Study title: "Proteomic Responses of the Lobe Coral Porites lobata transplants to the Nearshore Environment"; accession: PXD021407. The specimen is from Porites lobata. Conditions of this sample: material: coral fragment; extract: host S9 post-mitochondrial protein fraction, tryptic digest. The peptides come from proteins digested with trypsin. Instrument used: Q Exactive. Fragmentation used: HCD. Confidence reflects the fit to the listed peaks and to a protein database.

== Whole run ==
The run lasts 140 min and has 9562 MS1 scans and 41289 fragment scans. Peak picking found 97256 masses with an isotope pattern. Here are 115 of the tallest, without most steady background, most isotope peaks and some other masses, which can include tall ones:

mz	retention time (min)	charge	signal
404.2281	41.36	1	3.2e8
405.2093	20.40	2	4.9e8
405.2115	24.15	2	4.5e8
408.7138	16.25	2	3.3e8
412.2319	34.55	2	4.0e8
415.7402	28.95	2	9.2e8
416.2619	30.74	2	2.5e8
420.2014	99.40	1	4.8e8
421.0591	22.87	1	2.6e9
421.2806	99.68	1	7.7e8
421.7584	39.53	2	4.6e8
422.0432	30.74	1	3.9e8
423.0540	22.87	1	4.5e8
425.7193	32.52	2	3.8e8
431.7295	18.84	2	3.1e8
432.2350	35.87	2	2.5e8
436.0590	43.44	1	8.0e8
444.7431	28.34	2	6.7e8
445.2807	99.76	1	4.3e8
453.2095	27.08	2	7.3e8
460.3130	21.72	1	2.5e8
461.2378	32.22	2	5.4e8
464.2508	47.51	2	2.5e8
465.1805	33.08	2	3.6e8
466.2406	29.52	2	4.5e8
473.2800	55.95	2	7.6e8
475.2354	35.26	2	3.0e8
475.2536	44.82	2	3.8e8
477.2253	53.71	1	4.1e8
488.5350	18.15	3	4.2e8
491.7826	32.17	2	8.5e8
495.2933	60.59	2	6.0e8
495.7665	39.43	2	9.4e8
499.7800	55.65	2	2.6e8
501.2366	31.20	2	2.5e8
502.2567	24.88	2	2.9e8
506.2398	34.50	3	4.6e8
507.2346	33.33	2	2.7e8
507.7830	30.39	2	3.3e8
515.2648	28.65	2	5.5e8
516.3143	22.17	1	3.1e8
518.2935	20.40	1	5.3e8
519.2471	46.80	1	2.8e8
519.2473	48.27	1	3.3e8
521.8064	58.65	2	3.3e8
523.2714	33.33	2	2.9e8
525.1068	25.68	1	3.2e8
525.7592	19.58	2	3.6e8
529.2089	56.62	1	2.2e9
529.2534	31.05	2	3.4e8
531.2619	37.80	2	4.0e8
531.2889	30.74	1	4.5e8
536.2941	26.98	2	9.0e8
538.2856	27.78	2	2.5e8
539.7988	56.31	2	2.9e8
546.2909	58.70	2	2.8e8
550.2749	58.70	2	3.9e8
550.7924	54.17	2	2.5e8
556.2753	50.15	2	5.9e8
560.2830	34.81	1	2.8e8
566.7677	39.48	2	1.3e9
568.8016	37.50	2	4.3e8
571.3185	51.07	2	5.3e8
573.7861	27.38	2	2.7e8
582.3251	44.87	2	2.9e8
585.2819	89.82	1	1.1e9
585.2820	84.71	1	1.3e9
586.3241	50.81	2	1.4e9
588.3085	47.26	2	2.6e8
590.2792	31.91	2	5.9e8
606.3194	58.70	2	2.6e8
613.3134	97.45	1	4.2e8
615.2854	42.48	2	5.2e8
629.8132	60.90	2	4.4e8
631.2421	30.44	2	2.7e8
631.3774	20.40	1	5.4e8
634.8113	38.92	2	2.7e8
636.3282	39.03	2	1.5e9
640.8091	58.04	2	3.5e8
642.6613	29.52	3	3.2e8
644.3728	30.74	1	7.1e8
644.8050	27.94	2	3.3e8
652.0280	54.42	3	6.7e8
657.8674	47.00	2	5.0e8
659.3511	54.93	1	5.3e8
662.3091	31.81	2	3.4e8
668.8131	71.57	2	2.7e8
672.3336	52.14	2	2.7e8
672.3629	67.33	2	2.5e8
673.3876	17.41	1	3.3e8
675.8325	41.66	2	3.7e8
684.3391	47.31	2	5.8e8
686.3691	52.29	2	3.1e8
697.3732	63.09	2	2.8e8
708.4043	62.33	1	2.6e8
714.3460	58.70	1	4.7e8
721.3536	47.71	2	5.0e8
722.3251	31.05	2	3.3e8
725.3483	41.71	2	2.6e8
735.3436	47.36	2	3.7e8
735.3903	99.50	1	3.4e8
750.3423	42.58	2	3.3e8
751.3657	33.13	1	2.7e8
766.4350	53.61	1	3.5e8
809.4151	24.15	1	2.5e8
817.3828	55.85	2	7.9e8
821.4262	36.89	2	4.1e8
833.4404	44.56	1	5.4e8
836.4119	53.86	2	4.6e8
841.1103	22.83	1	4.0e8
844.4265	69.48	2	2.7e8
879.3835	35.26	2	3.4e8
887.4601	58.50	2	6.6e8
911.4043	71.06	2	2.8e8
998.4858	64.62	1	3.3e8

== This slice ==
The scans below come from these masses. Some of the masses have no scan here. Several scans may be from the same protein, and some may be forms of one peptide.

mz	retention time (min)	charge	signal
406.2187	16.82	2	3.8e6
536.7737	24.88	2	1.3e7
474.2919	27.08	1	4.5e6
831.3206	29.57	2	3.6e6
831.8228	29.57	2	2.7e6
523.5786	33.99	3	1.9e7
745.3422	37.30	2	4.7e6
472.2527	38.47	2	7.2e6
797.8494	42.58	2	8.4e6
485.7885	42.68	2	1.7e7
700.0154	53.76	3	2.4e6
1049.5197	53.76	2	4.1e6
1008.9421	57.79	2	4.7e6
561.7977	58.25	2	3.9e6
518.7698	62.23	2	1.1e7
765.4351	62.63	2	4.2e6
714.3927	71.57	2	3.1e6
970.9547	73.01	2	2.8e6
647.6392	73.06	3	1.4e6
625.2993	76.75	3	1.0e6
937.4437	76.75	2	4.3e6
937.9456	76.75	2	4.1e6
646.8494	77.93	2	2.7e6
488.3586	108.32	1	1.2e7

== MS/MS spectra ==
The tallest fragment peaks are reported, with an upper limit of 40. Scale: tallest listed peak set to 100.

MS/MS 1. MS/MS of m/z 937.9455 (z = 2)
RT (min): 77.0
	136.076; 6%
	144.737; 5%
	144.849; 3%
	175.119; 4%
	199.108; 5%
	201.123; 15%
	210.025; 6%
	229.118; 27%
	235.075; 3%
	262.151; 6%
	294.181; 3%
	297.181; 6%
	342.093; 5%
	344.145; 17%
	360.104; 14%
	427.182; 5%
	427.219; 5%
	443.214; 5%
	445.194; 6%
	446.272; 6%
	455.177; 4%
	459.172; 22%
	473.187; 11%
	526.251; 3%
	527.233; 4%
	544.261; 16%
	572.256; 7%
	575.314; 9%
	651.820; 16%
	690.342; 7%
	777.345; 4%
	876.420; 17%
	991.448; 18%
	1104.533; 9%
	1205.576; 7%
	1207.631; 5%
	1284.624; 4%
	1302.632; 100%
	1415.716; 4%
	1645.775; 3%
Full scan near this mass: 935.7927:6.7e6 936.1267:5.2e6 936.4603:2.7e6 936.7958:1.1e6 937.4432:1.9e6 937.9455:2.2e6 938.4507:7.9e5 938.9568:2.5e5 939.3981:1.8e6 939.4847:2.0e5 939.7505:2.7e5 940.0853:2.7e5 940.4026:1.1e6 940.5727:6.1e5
Leading candidate: VEDDLPTLDWDEALSR as its M+1 isotope
Reliability: 99%
Close rivals: -
From: Biliverdin reductase A (PLOB_00037062, A0ABN8P4V0)
Interpreted peaks:
  175.119 y1+ +R
  262.151 y2+ +S
  446.272 y4+ +AL
  575.314 y5+ +E
  690.342 y6+ +D
  876.420 y7+ +W
  991.448 y8+ +D
  1104.533 y9+ +L
  1205.576 y10+ +T
  1302.632 y11+ +P
  651.820 y11++
  1415.716 y12+ +L
  1645.775 y14+ +DD
  229.118 b2+ +VE
  344.145 b3+ +D
  459.172 b4+ +D
  572.256 b5+ +L
  544.261 y9-NH3++
  1284.624 y11-H2O+
  201.123 a2+
  199.108 int(PT)
  342.093 int(EDD-H2O)
  360.104 int(EDD)
  427.219 int(DLPT)
  473.187 int(EDDL)

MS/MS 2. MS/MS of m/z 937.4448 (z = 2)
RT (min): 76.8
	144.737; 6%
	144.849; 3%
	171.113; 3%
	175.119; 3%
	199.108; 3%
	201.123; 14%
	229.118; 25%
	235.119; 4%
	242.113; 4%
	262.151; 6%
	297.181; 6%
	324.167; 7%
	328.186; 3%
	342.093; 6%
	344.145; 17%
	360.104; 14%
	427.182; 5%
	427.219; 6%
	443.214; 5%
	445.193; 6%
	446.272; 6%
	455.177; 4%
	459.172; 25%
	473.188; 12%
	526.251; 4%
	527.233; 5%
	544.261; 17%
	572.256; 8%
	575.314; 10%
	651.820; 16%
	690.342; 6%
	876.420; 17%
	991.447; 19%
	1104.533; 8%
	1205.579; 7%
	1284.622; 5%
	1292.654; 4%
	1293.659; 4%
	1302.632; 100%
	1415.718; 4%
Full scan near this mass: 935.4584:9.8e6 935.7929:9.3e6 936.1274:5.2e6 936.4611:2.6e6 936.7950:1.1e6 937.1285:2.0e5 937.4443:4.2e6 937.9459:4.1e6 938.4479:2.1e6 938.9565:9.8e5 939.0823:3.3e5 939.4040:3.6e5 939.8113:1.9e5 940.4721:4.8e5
Leading candidate: VEDDLPTLDWDEALSR
Reliability: 99%
Close rivals: -
From: Biliverdin reductase A (PLOB_00037062, A0ABN8P4V0)
Interpreted peaks:
  175.119 y1+ +R
  262.151 y2+ +S
  446.272 y4+ +AL
  575.314 y5+ +E
  690.342 y6+ +D
  876.420 y7+ +W
  991.447 y8+ +D
  1104.533 y9+ +L
  1205.579 y10+ +T
  1302.632 y11+ +P
  651.820 y11++
  1415.718 y12+ +L
  229.118 b2+ +VE
  344.145 b3+ +D
  459.172 b4+ +D
  572.256 b5+ +L
  544.261 y9-NH3++
  1284.622 y11-H2O+
  201.123 a2+
  171.113 int(PT-CO)
  199.108 int(PT)
  342.093 int(EDD-H2O)
  360.104 int(EDD)
  427.219 int(DLPT)
  473.188 int(EDDL)

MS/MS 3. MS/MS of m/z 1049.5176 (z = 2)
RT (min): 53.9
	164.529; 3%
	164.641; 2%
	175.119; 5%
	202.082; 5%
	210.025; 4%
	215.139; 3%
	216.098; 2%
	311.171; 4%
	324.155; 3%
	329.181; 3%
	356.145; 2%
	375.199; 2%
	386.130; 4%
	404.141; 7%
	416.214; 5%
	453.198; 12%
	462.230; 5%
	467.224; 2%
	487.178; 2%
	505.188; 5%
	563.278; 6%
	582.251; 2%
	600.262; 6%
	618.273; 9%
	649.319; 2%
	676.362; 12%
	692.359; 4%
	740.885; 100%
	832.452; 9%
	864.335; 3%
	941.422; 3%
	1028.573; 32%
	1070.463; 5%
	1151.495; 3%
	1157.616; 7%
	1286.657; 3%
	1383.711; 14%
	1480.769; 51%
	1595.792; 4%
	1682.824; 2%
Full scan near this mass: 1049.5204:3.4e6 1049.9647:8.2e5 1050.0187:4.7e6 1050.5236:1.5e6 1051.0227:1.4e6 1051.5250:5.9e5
Leading candidate: ITNSSDPPEEPVGVLTSAER
Reliability: 99%
Close rivals: -
From: Choline/carnitine acyltransferase domain-containing protein (PLOB_00047834, A0ABN8N2P5)
Interpreted peaks:
  175.119 y1+ +R
  375.199 y3+ +AE
  462.230 y4+ +S
  563.278 y5+ +T
  676.362 y6+ +L
  832.452 y8+ +GV
  1028.573 y10+ +PV
  1157.616 y11+ +E
  1286.657 y12+ +E
  1383.711 y13+ +P
  692.359 y13++
  1480.769 y14+ +P
  740.885 y14++
  1595.792 y15+ +D
  1682.824 y16+ +S
  215.139 b2+ +IT
  329.181 b3+ +N
  416.214 b4+ +S
  618.273 b6+ +SD
  941.422 b9+ +PPE
  1070.463 b10+ +E
  311.171 b3-H2O+
  600.262 b6-H2O+
  202.082 int(NS)
  216.098 int(TN)
  324.155 int(PPE)
  356.145 int(PEE)
  404.141 int(NSSD)
  453.198 int(PPEE)
  649.319 int(PPEEPV)

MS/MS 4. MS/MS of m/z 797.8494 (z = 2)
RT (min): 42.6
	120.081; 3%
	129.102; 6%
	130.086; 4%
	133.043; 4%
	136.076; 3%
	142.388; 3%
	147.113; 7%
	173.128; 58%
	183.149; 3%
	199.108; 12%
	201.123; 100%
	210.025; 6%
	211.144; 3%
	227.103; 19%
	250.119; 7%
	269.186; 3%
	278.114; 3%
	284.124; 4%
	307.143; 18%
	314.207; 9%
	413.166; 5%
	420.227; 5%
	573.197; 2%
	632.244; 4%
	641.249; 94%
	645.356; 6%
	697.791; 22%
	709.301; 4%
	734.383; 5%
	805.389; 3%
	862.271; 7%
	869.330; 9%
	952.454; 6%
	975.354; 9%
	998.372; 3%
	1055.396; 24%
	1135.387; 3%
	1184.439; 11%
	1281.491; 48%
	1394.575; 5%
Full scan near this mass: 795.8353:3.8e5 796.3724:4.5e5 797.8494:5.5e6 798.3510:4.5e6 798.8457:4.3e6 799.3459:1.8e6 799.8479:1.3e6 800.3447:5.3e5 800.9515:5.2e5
Leading candidate: TVLPEGEC[+57.0215]C[+57.0215]EIC[+57.0215]K
Reliability: 99%
Close rivals: -
From: a variant or close relative of VWFC domain-containing protein (PLOB_00032963, A0ABN8P2I9)
Interpreted peaks:
  147.113 y1+ +K
  307.143 y2+ +C[+57.0215]
  420.227 y3+ +I
  709.301 y5+ +C[+57.0215]E
  869.330 y6+ +C[+57.0215]
  998.372 y7+ +E
  1055.396 y8+ +G
  1184.439 y9+ +E
  1281.491 y10+ +P
  641.249 y10++
  1394.575 y11+ +L
  697.791 y11++
  201.123 b2+ +TV
  314.207 b3+ +L
  129.102 y1-H2O+
  130.086 y1-NH3+
  632.244 y10-H2O++
  173.128 a2+
  183.149 int(LP-CO)
  199.108 int(PE-CO)
  211.144 int(LP)
  227.103 int(PE)
  284.124 int(PEG)
  413.166 int(PEGE)
  573.197 int(PEGEC[+57.0215])
  133.043 imm C(cam)

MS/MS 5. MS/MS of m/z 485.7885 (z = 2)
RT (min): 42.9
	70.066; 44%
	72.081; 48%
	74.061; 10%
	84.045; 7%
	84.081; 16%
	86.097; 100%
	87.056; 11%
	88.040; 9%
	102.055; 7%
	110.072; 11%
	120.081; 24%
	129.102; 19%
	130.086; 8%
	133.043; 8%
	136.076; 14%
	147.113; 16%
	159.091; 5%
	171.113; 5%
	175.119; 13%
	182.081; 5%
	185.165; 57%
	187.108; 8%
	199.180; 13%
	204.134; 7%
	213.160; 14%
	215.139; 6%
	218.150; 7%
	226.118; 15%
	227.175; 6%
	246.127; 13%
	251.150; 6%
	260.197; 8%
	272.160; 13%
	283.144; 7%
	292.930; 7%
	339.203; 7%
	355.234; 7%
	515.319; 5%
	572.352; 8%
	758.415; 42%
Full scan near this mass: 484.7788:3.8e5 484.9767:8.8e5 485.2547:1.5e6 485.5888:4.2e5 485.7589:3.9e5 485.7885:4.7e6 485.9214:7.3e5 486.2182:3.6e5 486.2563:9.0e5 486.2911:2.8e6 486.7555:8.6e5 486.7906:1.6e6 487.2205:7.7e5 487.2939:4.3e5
Leading candidate: VLGENAVLR
Reliability: 90%
Close rivals: -
From: Biliverdin reductase A (PLOB_00037062, A0ABN8P4V0)
Interpreted peaks:
  175.119 y1+ +R
  572.352 y5+
  758.415 y7+ +GE
  213.160 b2+ +VL
  185.165 a2+
  171.113 int(LG)
  72.081 imm V
  84.045 imm E-H2O
  86.097 imm L/I
  87.056 imm N
  102.055 imm E

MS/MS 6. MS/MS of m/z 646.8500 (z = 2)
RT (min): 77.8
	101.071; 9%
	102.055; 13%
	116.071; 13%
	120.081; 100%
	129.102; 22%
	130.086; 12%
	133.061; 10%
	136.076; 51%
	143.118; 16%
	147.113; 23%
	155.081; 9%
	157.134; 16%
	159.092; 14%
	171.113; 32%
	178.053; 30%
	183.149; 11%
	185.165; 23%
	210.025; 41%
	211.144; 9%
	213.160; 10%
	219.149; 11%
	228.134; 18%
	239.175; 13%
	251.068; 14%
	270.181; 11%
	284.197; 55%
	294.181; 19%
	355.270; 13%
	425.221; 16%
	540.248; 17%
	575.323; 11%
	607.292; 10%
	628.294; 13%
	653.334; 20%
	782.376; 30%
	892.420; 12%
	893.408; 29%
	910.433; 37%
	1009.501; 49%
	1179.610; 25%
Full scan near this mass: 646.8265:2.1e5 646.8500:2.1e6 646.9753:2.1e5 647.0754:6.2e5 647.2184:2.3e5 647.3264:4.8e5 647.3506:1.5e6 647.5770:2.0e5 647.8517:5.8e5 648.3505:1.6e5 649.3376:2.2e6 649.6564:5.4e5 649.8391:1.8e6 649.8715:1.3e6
Leading candidate: IGIVQEIDMFK
Reliability: 99%
Close rivals: -
From: VWFC domain-containing protein (PLOB_00032963, A0ABN8P2I9)
Interpreted peaks:
  147.113 y1+ +K
  294.181 y2+ +F
  425.221 y3+ +M
  540.248 y4+ +D
  653.334 y5+ +I
  782.376 y6+ +E
  910.433 y7+ +Q
  1009.501 y8+ +V
  1179.610 y10+ +GI
  171.113 b2+ +IG
  284.197 b3+ +I
  129.102 y1-H2O+
  130.086 y1-NH3+
  892.420 y7-H2O+
  893.408 y7-NH3+
  143.118 a2+
  185.165 int(IV-CO)
  213.160 int(IV)
  228.134 int(VQ)
  270.181 int(GIV)
  101.071 imm Q
  102.055 imm E
  120.081 imm F

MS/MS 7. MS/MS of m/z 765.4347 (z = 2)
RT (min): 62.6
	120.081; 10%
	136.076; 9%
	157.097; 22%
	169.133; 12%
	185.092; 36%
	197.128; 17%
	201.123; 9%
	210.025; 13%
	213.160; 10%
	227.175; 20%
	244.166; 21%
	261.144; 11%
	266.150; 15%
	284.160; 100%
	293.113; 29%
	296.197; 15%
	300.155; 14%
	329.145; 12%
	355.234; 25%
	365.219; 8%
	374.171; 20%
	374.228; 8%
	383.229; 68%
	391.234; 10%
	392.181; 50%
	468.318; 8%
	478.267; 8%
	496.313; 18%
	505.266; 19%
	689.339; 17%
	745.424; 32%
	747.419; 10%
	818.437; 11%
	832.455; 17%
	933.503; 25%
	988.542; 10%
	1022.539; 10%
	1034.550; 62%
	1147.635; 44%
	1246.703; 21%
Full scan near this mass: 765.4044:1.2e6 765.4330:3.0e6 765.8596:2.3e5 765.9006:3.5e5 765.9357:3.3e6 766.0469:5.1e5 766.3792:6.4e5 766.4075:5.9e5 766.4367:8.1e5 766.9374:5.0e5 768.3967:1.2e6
Leading candidate: SPVVITTSPGLSFPK
Reliability: 99%
Close rivals: -
From: Choline/carnitine acyltransferase domain-containing protein (PLOB_00047834, A0ABN8N2P5)
Interpreted peaks:
  244.166 y2+ +PK
  391.234 y3+ +F
  478.267 y4+ +S
  745.424 y7+ +PGL
  832.455 y8+ +S
  933.503 y9+ +T
  1034.550 y10+ +T
  1147.635 y11+ +I
  1246.703 y12+ +V
  185.092 b2+ +SP
  284.160 b3+ +V
  383.229 b4+ +V
  496.313 b5+ +I
  266.150 b3-H2O+
  365.219 b4-H2O+
  157.097 a2+
  355.234 a4+
  468.318 a5+
  169.133 int(PV-CO)
  197.128 int(PV)
  201.123 int(LS)
  213.160 int(VI)
  296.197 int(PVV)
  120.081 imm F

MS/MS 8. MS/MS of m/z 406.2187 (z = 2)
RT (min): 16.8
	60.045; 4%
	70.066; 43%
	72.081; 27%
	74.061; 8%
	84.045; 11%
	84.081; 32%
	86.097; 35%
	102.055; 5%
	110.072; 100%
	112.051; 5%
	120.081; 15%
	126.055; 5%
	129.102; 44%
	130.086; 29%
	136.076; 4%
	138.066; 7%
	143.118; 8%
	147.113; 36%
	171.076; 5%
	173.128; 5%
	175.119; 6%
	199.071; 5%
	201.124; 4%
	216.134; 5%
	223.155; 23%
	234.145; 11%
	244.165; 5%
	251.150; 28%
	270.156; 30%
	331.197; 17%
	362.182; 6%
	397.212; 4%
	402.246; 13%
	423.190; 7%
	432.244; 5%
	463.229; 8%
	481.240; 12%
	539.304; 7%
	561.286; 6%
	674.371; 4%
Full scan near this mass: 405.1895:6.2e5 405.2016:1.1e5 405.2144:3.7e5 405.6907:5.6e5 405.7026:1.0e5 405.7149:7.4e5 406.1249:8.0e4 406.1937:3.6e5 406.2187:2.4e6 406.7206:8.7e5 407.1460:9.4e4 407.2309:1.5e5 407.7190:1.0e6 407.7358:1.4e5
Leading candidate: HLETPSK
Reliability: 99%
Close rivals: -
From: Choline/carnitine acyltransferase domain-containing protein (PLOB_00047834, A0ABN8N2P5)
Interpreted peaks:
  147.113 y1+ +K
  234.145 y2+ +S
  331.197 y3+ +P
  432.244 y4+ +T
  561.286 y5+ +E
  674.371 y6+ +L
  251.150 b2+ +HL
  481.240 b4+ +ET
  129.102 y1-H2O+
  130.086 y1-NH3+
  216.134 y2-H2O+
  362.182 b3-H2O+
  463.229 b4-H2O+
  223.155 a2+
  397.212 precursor-H2O++
  60.045 imm S
  70.066 imm P
  74.061 imm T
  84.045 imm E-H2O
  84.081 imm K-NH3
  86.097 imm L/I
  102.055 imm E
  110.072 imm H

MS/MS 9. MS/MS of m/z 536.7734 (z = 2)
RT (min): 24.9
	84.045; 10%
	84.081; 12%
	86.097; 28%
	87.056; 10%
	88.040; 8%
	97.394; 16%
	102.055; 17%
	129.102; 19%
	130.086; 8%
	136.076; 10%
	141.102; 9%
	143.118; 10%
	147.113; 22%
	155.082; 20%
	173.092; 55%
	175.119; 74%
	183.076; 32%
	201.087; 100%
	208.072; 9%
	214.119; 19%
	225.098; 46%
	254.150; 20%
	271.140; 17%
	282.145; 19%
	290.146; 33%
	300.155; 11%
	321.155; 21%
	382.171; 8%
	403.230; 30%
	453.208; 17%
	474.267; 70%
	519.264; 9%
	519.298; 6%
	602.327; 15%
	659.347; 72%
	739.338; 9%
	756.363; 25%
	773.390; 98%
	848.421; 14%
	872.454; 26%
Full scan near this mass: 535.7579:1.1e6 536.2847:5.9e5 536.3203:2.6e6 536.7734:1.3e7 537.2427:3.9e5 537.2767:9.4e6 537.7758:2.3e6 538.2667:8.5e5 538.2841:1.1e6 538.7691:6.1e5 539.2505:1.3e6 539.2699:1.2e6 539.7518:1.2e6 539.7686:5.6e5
Leading candidate: EAVNGQAIDR
Reliability: 99%
Close rivals: -
From: Choline/carnitine acyltransferase domain-containing protein (PLOB_00047834, A0ABN8N2P5)
Interpreted peaks:
  175.119 y1+ +R
  290.146 y2+ +D
  403.230 y3+ +I
  474.267 y4+ +A
  602.327 y5+ +Q
  659.347 y6+ +G
  773.390 y7+ +N
  872.454 y8+ +V
  201.087 b2+ +EA
  300.155 b3+ +V
  756.363 y7-NH3+
  183.076 b2-H2O+
  282.145 b3-H2O+
  453.208 b5-H2O+
  102.055 a1+
  173.092 a2+
  214.119 int(VN)
  271.140 int(VNG)
  84.045 imm E-H2O
  86.097 imm L/I
  87.056 imm N
  88.040 imm D

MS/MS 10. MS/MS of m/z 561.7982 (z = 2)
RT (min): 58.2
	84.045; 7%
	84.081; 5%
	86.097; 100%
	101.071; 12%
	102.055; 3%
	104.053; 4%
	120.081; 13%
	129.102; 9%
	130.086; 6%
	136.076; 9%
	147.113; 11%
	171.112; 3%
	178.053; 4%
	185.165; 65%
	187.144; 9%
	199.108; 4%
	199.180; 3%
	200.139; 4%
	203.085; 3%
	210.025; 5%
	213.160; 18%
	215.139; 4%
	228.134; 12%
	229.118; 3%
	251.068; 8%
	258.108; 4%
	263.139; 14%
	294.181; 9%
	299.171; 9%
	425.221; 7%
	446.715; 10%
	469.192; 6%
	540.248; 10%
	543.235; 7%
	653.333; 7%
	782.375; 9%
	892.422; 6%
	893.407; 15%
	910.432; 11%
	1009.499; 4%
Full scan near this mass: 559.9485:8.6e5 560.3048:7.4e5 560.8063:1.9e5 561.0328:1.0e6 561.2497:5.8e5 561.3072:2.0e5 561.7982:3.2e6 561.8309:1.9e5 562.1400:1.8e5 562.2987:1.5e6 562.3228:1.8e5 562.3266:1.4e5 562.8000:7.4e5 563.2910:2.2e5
Relative to scan 6, this peptide measures about 170.10 Da lighter. The peaks in common include scan 6's y1+, y2+, y3+, y4+, y5+, y6+, y7+ and y8+.
Leading candidate: IVQEIDMFK
Reliability: 99%
Close rivals: -
From: VWFC domain-containing protein (PLOB_00032963, A0ABN8P2I9)
Interpreted peaks:
  147.113 y1+ +K
  294.181 y2+ +F
  425.221 y3+ +M
  540.248 y4+ +D
  653.333 y5+ +I
  782.375 y6+ +E
  910.432 y7+ +Q
  1009.499 y8+ +V
  213.160 b2+ +IV
  129.102 y1-H2O+
  130.086 y1-NH3+
  892.422 y7-H2O+
  893.407 y7-NH3+
  446.715 y7-H2O++
  185.165 a2+
  200.139 int(VQ-CO)
  228.134 int(VQ)
  229.118 int(ID)
  258.108 int(QE)
  84.045 imm E-H2O
  84.081 imm K-NH3
  86.097 imm L/I
  101.071 imm Q
  102.055 imm E
  104.053 imm M
  120.081 imm F

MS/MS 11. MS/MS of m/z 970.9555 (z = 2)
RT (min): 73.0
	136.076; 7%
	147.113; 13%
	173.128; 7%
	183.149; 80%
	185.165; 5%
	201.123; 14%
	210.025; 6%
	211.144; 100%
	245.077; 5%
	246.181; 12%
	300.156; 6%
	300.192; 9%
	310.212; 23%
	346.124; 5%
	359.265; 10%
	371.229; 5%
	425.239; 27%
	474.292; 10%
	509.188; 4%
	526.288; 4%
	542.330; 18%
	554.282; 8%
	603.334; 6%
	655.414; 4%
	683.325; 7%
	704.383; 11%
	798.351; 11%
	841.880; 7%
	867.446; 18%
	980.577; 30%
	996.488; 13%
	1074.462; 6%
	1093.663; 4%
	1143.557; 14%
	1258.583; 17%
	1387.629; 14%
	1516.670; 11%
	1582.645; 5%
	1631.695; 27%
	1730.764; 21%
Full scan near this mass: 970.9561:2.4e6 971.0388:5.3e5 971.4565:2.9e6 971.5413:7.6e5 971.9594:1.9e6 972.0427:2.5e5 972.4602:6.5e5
Leading candidate: PLVDEEDFEYTEDLVK
Reliability: 99%
Close rivals: -
From: Choline/carnitine acyltransferase domain-containing protein (PLOB_00047834, A0ABN8N2P5)
Interpreted peaks:
  147.113 y1+ +K
  246.181 y2+ +V
  359.265 y3+ +L
  474.292 y4+ +D
  603.334 y5+ +E
  704.383 y6+ +T
  867.446 y7+ +Y
  996.488 y8+ +E
  1143.557 y9+ +F
  1258.583 y10+ +D
  1387.629 y11+ +E
  1516.670 y12+ +E
  1631.695 y13+ +D
  1730.764 y14+ +V
  211.144 b2+ +PL
  310.212 b3+ +V
  425.239 b4+ +D
  554.282 b5+ +E
  683.325 b6+ +E
  798.351 b7+ +D
  1074.462 b9+ +FE
  1582.645 b13+
  183.149 a2+
  526.288 a5+
  245.077 int(DE)
  346.124 int(TED)
  509.188 int(YTED)
  136.076 imm Y

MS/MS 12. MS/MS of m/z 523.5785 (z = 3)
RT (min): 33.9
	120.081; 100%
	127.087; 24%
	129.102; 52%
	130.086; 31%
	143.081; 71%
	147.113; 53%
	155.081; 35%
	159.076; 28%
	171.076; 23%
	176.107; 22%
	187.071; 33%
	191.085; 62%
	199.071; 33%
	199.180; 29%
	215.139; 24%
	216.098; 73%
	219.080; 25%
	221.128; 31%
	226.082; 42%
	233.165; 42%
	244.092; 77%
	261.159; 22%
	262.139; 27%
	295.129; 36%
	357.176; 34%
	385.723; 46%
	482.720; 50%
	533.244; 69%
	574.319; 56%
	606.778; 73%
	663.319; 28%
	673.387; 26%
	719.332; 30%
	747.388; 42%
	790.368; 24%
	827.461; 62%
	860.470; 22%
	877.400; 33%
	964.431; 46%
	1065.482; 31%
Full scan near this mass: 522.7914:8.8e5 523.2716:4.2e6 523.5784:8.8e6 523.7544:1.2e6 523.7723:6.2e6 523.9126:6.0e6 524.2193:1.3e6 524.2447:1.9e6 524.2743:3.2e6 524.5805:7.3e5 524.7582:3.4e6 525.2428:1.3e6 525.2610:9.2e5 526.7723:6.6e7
Leading candidate: unknown

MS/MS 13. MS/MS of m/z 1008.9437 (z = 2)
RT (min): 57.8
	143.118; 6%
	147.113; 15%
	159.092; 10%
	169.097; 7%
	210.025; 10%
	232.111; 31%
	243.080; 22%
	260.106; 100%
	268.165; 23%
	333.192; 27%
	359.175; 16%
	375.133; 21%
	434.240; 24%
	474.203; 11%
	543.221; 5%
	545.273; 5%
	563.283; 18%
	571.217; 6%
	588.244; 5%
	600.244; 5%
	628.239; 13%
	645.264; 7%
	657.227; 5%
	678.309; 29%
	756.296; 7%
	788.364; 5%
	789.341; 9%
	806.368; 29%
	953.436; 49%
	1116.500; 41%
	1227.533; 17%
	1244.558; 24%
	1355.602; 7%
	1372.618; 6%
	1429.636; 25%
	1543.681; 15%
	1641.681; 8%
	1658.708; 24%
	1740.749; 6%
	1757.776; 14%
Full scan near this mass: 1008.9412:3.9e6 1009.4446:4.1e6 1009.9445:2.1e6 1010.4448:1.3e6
Leading candidate: VC[+57.0215]VDNGQQYFQDETWK
Reliability: 99%
Close rivals: -
From: VWFC domain-containing protein (PLOB_00032963, A0ABN8P2I9)
Interpreted peaks:
  147.113 y1+ +K
  333.192 y2+ +W
  434.240 y3+ +T
  563.283 y4+ +E
  678.309 y5+ +D
  806.368 y6+ +Q
  953.436 y7+ +F
  1116.500 y8+ +Y
  1244.558 y9+ +Q
  1372.618 y10+ +Q
  1429.636 y11+ +G
  1543.681 y12+ +N
  1658.708 y13+ +D
  1757.776 y14+ +V
  260.106 b2+ +VC[+57.0215]
  359.175 b3+ +V
  474.203 b4+ +D
  588.244 b5+ +N
  645.264 b6+ +G
  545.273 y4-H2O+
  788.364 y6-H2O+
  789.341 y6-NH3+
  1227.533 y9-NH3+
  1355.602 y10-NH3+
  1641.681 y13-NH3+
  1740.749 y14-NH3+
  571.217 b5-NH3+
  628.239 b6-NH3+
  756.296 b7-NH3+
  232.111 a2+
  375.133 int(C[+57.0215]VD)
  159.092 imm W

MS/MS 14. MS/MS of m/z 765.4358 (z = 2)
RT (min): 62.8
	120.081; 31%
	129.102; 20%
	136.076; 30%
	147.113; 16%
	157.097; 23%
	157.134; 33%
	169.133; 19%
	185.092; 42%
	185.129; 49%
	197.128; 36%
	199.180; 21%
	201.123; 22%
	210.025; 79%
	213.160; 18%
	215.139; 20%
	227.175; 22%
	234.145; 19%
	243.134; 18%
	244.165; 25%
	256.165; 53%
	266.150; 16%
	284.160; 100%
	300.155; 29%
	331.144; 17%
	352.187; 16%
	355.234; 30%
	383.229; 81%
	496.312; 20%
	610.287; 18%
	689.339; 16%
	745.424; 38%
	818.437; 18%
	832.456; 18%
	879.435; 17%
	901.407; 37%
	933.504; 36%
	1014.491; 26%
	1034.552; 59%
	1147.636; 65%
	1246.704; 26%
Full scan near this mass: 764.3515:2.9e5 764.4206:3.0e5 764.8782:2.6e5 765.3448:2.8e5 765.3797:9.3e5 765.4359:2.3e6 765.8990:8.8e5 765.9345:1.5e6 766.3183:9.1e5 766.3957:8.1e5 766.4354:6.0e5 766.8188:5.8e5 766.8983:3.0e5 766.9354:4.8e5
The same precursor as scan 7 and at about the same time. Shared peaks include scan 7's b5+, y2+, y7+, y8+, y9+, y10+, y11+ and y12+.
Leading candidate: SPVVITTSPGLSFPK
Reliability: 99%
Close rivals: -
From: Choline/carnitine acyltransferase domain-containing protein (PLOB_00047834, A0ABN8N2P5)
Interpreted peaks:
  147.113 y1+ +K
  244.165 y2+ +P
  745.424 y7+
  832.456 y8+ +S
  933.504 y9+ +T
  1034.552 y10+ +T
  1147.636 y11+ +I
  1246.704 y12+ +V
  185.092 b2+ +SP
  284.160 b3+ +V
  383.229 b4+ +V
  496.312 b5+ +I
  129.102 y1-H2O+
  266.150 b3-H2O+
  157.097 a2+
  256.165 a3+
  355.234 a4+
  169.133 int(PV-CO)
  197.128 int(PV)
  201.123 int(LS)
  213.160 int(VI)
  215.139 int(IT)
  120.081 imm F

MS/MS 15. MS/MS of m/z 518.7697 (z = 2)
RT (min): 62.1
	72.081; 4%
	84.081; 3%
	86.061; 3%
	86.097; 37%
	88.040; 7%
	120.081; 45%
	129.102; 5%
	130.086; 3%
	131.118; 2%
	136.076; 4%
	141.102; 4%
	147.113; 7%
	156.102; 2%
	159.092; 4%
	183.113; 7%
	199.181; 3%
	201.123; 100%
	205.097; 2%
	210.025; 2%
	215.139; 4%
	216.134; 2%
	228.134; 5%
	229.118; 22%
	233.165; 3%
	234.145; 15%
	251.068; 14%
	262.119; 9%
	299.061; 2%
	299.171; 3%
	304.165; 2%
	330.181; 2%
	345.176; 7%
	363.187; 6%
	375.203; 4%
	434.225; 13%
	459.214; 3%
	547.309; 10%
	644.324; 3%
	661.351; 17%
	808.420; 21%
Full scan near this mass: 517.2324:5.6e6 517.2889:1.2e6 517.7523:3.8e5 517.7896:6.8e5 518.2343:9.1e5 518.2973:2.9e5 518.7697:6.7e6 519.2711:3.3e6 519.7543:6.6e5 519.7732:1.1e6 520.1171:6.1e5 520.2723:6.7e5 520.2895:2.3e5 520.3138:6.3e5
Leading candidate: DLFNLAESK
Reliability: 99%
Close rivals: -
From: Biliverdin reductase A (PLOB_00037062, A0ABN8P4V0)
Interpreted peaks:
  147.113 y1+ +K
  234.145 y2+ +S
  363.187 y3+ +E
  434.225 y4+ +A
  547.309 y5+ +L
  661.351 y6+ +N
  808.420 y7+ +F
  229.118 b2+ +DL
  129.102 y1-H2O+
  130.086 y1-NH3+
  216.134 y2-H2O+
  345.176 y3-H2O+
  644.324 y6-NH3+
  88.040 a1+
  201.123 a2+
  228.134 int(NL)
  262.119 int(FN)
  299.171 int(NLA)
  375.203 int(LFN)
  84.081 imm K-NH3
  86.097 imm L/I
  120.081 imm F

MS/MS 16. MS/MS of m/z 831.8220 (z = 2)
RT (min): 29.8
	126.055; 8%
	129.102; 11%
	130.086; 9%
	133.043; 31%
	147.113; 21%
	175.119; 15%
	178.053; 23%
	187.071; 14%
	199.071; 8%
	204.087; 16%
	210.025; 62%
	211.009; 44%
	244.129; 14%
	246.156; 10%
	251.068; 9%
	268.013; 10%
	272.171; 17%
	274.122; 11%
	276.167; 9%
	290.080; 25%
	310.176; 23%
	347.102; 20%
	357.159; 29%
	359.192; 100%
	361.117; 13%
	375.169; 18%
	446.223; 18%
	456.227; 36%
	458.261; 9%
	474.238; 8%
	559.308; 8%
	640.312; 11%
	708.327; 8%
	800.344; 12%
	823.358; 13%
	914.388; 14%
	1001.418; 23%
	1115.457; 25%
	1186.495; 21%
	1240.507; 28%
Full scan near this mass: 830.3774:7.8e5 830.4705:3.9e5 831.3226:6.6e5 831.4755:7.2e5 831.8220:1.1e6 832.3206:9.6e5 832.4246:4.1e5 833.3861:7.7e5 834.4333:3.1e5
Leading candidate: GEC[+57.0215]EANSNC[+57.0215]GC[+57.0215]IYK as its M+1 isotope
Reliability: 99%
Close rivals: -
From: VWFC domain-containing protein (PLOB_00032963, A0ABN8P2I9)
Interpreted peaks:
  147.113 y1+ +K
  310.176 y2+ +Y
  640.312 y5+ +GC[+57.0215]I
  800.344 y6+ +C[+57.0215]
  914.388 y7+ +N
  1001.418 y8+ +S
  1115.457 y9+ +N
  1186.495 y10+ +A
  187.071 b2+ +GE
  347.102 b3+ +C[+57.0215]
  129.102 y1-H2O+
  130.086 y1-NH3+
  361.117 int(C[+57.0215]EA)
  133.043 imm C(cam)

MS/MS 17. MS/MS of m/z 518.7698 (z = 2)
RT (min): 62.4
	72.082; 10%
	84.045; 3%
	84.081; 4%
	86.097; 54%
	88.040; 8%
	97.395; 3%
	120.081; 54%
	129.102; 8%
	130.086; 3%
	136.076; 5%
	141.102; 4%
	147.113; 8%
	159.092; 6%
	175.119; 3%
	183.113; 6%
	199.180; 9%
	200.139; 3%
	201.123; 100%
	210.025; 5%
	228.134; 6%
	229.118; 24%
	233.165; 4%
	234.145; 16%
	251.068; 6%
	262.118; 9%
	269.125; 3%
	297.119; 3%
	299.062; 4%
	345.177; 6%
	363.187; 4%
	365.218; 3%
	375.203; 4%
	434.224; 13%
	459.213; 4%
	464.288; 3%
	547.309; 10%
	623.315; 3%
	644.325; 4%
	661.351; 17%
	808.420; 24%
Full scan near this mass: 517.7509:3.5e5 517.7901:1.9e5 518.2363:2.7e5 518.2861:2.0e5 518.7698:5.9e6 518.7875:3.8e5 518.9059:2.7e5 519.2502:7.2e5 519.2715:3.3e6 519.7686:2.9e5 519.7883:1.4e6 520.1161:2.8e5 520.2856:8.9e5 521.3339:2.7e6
The same precursor as scan 15 and at about the same time. Recurring here: scan 15's b2+, y1+, y2+, y3+, y4+, y5+, y6+ and y7+.
Leading candidate: DLFNLAESK
Reliability: 99%
Close rivals: -
From: Biliverdin reductase A (PLOB_00037062, A0ABN8P4V0)
Interpreted peaks:
  147.113 y1+ +K
  234.145 y2+ +S
  363.187 y3+ +E
  434.224 y4+ +A
  547.309 y5+ +L
  661.351 y6+ +N
  808.420 y7+ +F
  229.118 b2+ +DL
  129.102 y1-H2O+
  130.086 y1-NH3+
  345.177 y3-H2O+
  644.325 y6-NH3+
  88.040 a1+
  201.123 a2+
  200.139 int(NL-CO)
  228.134 int(NL)
  262.118 int(FN)
  375.203 int(LFN)
  84.045 imm E-H2O
  84.081 imm K-NH3
  86.097 imm L/I
  120.081 imm F

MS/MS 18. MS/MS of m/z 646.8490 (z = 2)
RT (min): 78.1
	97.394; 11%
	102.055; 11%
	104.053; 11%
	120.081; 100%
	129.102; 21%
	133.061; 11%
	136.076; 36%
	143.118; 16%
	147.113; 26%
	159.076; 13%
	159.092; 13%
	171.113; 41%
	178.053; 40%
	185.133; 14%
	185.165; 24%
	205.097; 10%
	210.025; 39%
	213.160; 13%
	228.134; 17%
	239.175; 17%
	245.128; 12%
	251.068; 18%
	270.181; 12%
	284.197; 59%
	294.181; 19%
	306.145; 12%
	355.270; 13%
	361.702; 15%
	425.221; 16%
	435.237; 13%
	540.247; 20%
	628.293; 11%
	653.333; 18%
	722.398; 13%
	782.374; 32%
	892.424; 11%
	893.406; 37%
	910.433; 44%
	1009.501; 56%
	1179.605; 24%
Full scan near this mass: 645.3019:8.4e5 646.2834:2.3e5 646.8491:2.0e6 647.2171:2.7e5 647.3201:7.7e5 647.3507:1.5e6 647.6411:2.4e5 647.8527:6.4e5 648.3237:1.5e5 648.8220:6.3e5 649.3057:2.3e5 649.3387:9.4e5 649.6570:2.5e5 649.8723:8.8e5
Same precursor as scan 6 and at about the same time. Shared peaks include that scan's y2+, y3+, y4+, y5+, y6+, y7+, y8+ and y10+.
Leading candidate: IGIVQEIDMFK
Reliability: 99%
Close rivals: -
From: VWFC domain-containing protein (PLOB_00032963, A0ABN8P2I9)
Interpreted peaks:
  147.113 y1+ +K
  294.181 y2+ +F
  425.221 y3+ +M
  540.247 y4+ +D
  653.333 y5+ +I
  782.374 y6+ +E
  910.433 y7+ +Q
  1009.501 y8+ +V
  1179.605 y10+ +GI
  171.113 b2+ +IG
  284.197 b3+ +I
  129.102 y1-H2O+
  892.424 y7-H2O+
  893.406 y7-NH3+
  143.118 a2+
  185.165 int(IV-CO)
  213.160 int(IV)
  228.134 int(VQ)
  270.181 int(GIV)
  102.055 imm E
  104.053 imm M
  120.081 imm F

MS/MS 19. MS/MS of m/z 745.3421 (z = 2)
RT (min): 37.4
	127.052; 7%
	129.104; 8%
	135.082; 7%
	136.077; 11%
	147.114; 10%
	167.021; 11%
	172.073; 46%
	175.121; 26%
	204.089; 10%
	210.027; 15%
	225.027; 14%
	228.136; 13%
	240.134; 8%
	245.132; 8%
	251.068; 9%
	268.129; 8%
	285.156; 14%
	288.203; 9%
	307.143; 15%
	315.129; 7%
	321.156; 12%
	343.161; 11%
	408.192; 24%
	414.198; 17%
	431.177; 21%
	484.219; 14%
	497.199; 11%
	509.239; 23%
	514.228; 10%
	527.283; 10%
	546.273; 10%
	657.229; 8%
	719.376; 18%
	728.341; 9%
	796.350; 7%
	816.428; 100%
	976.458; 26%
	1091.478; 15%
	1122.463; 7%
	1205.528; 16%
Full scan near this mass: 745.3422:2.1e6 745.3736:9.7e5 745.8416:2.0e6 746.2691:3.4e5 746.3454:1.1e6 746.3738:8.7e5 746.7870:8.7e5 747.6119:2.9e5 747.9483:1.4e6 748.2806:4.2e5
Leading candidate: GNLNDC[+57.0215]PPLTTC[+57.0215]K
Reliability: 99%
Close rivals: -
From: VWFC domain-containing protein (PLOB_00032963, A0ABN8P2I9)
Interpreted peaks:
  147.114 y1+ +K
  307.143 y2+ +C[+57.0215]
  408.192 y3+ +T
  509.239 y4+ +T
  719.376 y6+ +PL
  816.428 y7+ +P
  976.458 y8+ +C[+57.0215]
  1091.478 y9+ +D
  1205.528 y10+ +N
  172.073 b2+ +GN
  285.156 b3+ +L
  514.228 b5+ +ND
  129.104 y1-H2O+
  268.129 b3-NH3+
  497.199 b5-NH3+
  657.229 b6-NH3+
  228.136 int(NL)
  343.161 int(LND)

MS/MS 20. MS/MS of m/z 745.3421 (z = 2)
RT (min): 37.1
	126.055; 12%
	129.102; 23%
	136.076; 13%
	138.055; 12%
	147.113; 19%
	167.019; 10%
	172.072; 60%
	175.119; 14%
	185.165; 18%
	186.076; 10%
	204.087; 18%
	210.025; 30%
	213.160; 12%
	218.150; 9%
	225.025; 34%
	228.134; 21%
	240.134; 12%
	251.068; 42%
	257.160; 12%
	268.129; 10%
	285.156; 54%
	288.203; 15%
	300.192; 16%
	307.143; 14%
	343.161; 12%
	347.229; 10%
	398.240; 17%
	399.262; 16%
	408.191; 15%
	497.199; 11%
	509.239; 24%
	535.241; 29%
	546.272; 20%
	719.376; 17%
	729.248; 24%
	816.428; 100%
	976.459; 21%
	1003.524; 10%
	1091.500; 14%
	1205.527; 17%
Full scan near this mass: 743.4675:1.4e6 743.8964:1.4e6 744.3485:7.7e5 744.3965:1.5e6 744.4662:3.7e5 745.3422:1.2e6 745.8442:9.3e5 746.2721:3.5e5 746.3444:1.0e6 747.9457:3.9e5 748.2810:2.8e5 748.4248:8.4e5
Same precursor as scan 19 and at about the same time. Shared peaks include that scan's y1+, y2+, y3+, y4+, y6+, y7+, y8+ and y10+.
Leading candidate: GNLNDC[+57.0215]PPLTTC[+57.0215]K
Reliability: 99%
Close rivals: -
From: VWFC domain-containing protein (PLOB_00032963, A0ABN8P2I9)
Interpreted peaks:
  147.113 y1+ +K
  307.143 y2+ +C[+57.0215]
  408.191 y3+ +T
  509.239 y4+ +T
  719.376 y6+ +PL
  816.428 y7+ +P
  976.459 y8+ +C[+57.0215]
  1205.527 y10+ +ND
  172.072 b2+ +GN
  285.156 b3+ +L
  129.102 y1-H2O+
  268.129 b3-NH3+
  497.199 b5-NH3+
  257.160 a3+
  228.134 int(NL)
  343.161 int(LND)

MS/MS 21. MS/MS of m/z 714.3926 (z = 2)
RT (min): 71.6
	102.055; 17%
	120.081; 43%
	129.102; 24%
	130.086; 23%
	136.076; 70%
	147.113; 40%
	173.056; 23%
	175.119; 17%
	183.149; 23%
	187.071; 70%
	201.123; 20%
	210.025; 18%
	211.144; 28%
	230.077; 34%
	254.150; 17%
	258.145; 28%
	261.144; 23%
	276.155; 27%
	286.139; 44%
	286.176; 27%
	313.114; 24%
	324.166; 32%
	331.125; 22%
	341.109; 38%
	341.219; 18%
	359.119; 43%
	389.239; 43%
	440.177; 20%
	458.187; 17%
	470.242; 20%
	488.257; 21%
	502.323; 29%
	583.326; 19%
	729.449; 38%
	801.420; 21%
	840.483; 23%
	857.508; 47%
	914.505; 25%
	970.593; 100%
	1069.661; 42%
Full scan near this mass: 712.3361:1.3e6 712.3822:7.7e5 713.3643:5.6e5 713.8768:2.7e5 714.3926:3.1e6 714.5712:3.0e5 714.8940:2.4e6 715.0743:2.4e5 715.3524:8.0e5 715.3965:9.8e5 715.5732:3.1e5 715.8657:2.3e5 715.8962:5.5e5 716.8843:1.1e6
Leading candidate: GDGEVLQNLLLEK
Reliability: 99%
Close rivals: -
From: Choline/carnitine acyltransferase domain-containing protein (PLOB_00047834, A0ABN8N2P5)
Interpreted peaks:
  147.113 y1+ +K
  276.155 y2+ +E
  389.239 y3+ +L
  502.323 y4+ +L
  729.449 y6+ +NL
  857.508 y7+ +Q
  970.593 y8+ +L
  1069.661 y9+ +V
  173.056 b2+ +GD
  230.077 b3+ +G
  359.119 b4+ +E
  458.187 b5+ +V
  129.102 y1-H2O+
  130.086 y1-NH3+
  258.145 y2-H2O+
  840.483 y7-NH3+
  341.109 b4-H2O+
  440.177 b5-H2O+
  331.125 a4+
  187.071 int(GE)
  286.139 int(GEV)
  341.219 int(VLQ)
  102.055 imm E

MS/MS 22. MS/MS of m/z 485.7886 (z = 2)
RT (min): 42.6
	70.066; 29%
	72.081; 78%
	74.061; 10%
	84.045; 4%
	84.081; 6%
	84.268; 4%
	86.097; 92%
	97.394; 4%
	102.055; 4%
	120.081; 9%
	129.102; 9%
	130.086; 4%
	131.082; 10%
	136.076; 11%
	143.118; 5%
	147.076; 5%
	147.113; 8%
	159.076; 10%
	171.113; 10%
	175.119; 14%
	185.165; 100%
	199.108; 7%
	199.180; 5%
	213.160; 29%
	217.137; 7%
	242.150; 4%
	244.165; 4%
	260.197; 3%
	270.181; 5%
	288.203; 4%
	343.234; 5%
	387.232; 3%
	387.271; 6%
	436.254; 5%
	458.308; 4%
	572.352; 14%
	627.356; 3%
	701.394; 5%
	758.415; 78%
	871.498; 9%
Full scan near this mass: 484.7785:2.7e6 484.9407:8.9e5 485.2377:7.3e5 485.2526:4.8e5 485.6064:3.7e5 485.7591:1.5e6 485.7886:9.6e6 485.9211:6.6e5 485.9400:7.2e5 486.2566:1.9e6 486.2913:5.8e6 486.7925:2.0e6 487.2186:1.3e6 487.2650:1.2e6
The same precursor as scan 5 and at about the same time. Recurring here: scan 5's b2+, y1+, y5+ and y7+.
Leading candidate: VLGENAVLR
Reliability: 99%
Close rivals: -
From: Biliverdin reductase A (PLOB_00037062, A0ABN8P4V0)
Interpreted peaks:
  175.119 y1+ +R
  288.203 y2+ +L
  387.271 y3+ +V
  458.308 y4+ +A
  572.352 y5+ +N
  701.394 y6+ +E
  758.415 y7+ +G
  871.498 y8+ +L
  436.254 y8++
  213.160 b2+ +VL
  270.181 b3+ +G
  185.165 a2+
  143.118 int(LG-CO)
  171.113 int(LG)
  72.081 imm V
  84.045 imm E-H2O
  86.097 imm L/I
  102.055 imm E

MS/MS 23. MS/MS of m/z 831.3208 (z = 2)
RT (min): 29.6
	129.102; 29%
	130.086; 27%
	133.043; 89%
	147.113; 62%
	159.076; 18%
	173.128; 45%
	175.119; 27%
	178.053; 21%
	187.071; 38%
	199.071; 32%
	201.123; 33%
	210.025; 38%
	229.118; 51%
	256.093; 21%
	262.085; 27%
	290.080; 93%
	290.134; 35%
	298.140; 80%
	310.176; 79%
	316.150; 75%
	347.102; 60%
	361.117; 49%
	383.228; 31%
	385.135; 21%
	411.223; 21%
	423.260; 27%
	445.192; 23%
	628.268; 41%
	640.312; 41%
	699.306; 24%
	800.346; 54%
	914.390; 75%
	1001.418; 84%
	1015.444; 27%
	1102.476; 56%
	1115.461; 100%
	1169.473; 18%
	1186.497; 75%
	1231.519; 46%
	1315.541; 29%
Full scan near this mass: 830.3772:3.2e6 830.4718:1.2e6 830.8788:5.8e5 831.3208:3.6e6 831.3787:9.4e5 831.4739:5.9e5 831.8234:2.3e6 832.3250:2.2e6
Leading candidate: GEC[+57.0215]EANSNC[+57.0215]GC[+57.0215]IYK
Reliability: 99%
Close rivals: -
From: VWFC domain-containing protein (PLOB_00032963, A0ABN8P2I9)
Interpreted peaks:
  147.113 y1+ +K
  310.176 y2+ +Y
  423.260 y3+ +I
  640.312 y5+ +GC[+57.0215]
  800.346 y6+ +C[+57.0215]
  914.390 y7+ +N
  1001.418 y8+ +S
  1115.461 y9+ +N
  1186.497 y10+ +A
  1315.541 y11+ +E
  187.071 b2+ +GE
  347.102 b3+ +C[+57.0215]
  129.102 y1-H2O+
  130.086 y1-NH3+
  1169.473 y10-NH3+
  159.076 a2+
  262.085 int(EC[+57.0215]-CO)
  290.080 int(EC[+57.0215])
  361.117 int(C[+57.0215]EA)
  133.043 imm C(cam)

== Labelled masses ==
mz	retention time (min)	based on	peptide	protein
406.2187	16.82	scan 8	HLETPSK	Choline/carnitine acyltransferase domain-containing protein (A0ABN8N2P5)
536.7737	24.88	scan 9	EAVNGQAIDR	Choline/carnitine acyltransferase domain-containing protein (A0ABN8N2P5)
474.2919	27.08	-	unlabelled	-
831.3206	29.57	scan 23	GEC[+57.0215]EANSNC[+57.0215]GC[+57.0215]IYK	VWFC domain-containing protein (A0ABN8P2I9)
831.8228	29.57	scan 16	GEC[+57.0215]EANSNC[+57.0215]GC[+57.0215]IYK as its M+1 isotope	VWFC domain-containing protein (A0ABN8P2I9)
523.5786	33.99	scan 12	unlabelled	-
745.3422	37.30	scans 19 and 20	GNLNDC[+57.0215]PPLTTC[+57.0215]K	VWFC domain-containing protein (A0ABN8P2I9)
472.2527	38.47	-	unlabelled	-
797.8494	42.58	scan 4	TVLPEGEC[+57.0215]C[+57.0215]EIC[+57.0215]K	a variant or close relative of VWFC domain-containing protein (A0ABN8P2I9)
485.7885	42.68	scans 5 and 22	VLGENAVLR	Biliverdin reductase A (A0ABN8P4V0)
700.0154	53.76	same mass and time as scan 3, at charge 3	ITNSSDPPEEPVGVLTSAER	Choline/carnitine acyltransferase domain-containing protein (A0ABN8N2P5)
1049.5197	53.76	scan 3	ITNSSDPPEEPVGVLTSAER	Choline/carnitine acyltransferase domain-containing protein (A0ABN8N2P5)
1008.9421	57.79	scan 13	VC[+57.0215]VDNGQQYFQDETWK	VWFC domain-containing protein (A0ABN8P2I9)
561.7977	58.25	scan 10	IVQEIDMFK	VWFC domain-containing protein (A0ABN8P2I9)
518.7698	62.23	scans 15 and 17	DLFNLAESK	Biliverdin reductase A (A0ABN8P4V0)
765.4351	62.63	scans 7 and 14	SPVVITTSPGLSFPK	Choline/carnitine acyltransferase domain-containing protein (A0ABN8N2P5)
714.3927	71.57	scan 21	GDGEVLQNLLLEK	Choline/carnitine acyltransferase domain-containing protein (A0ABN8N2P5)
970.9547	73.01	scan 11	PLVDEEDFEYTEDLVK	Choline/carnitine acyltransferase domain-containing protein (A0ABN8N2P5)
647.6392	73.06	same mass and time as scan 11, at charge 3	PLVDEEDFEYTEDLVK	Choline/carnitine acyltransferase domain-containing protein (A0ABN8N2P5)
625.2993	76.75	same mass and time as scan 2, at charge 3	VEDDLPTLDWDEALSR	Biliverdin reductase A (A0ABN8P4V0)
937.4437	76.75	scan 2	VEDDLPTLDWDEALSR	Biliverdin reductase A (A0ABN8P4V0)
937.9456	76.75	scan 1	VEDDLPTLDWDEALSR as its M+1 isotope	Biliverdin reductase A (A0ABN8P4V0)
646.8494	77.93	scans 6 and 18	IGIVQEIDMFK	VWFC domain-containing protein (A0ABN8P2I9)
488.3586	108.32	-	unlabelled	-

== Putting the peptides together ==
- Scans 1, 2, 5, 15, 17 and 22: 3 peptides of Biliverdin reductase A (PLOB_00037062, A0ABN8P4V0). These scans cover residues 31-39, 47-62 and 106-114 of its 304 residues.
- Scans 3, 7, 8, 9, 11, 14 and 21: 6 peptides of Choline/carnitine acyltransferase domain-containing protein (PLOB_00047834, A0ABN8N2P5). These scans cover residues 96-111, 118-130, 152-166, 273-292, 417-423 and 552-561 of its 666 residues.
- Scans 4, 6, 10, 13, 16, 18, 19, 20 and 23: 6 peptides of VWFC domain-containing protein (PLOB_00032963, A0ABN8P2I9) or of its close relatives.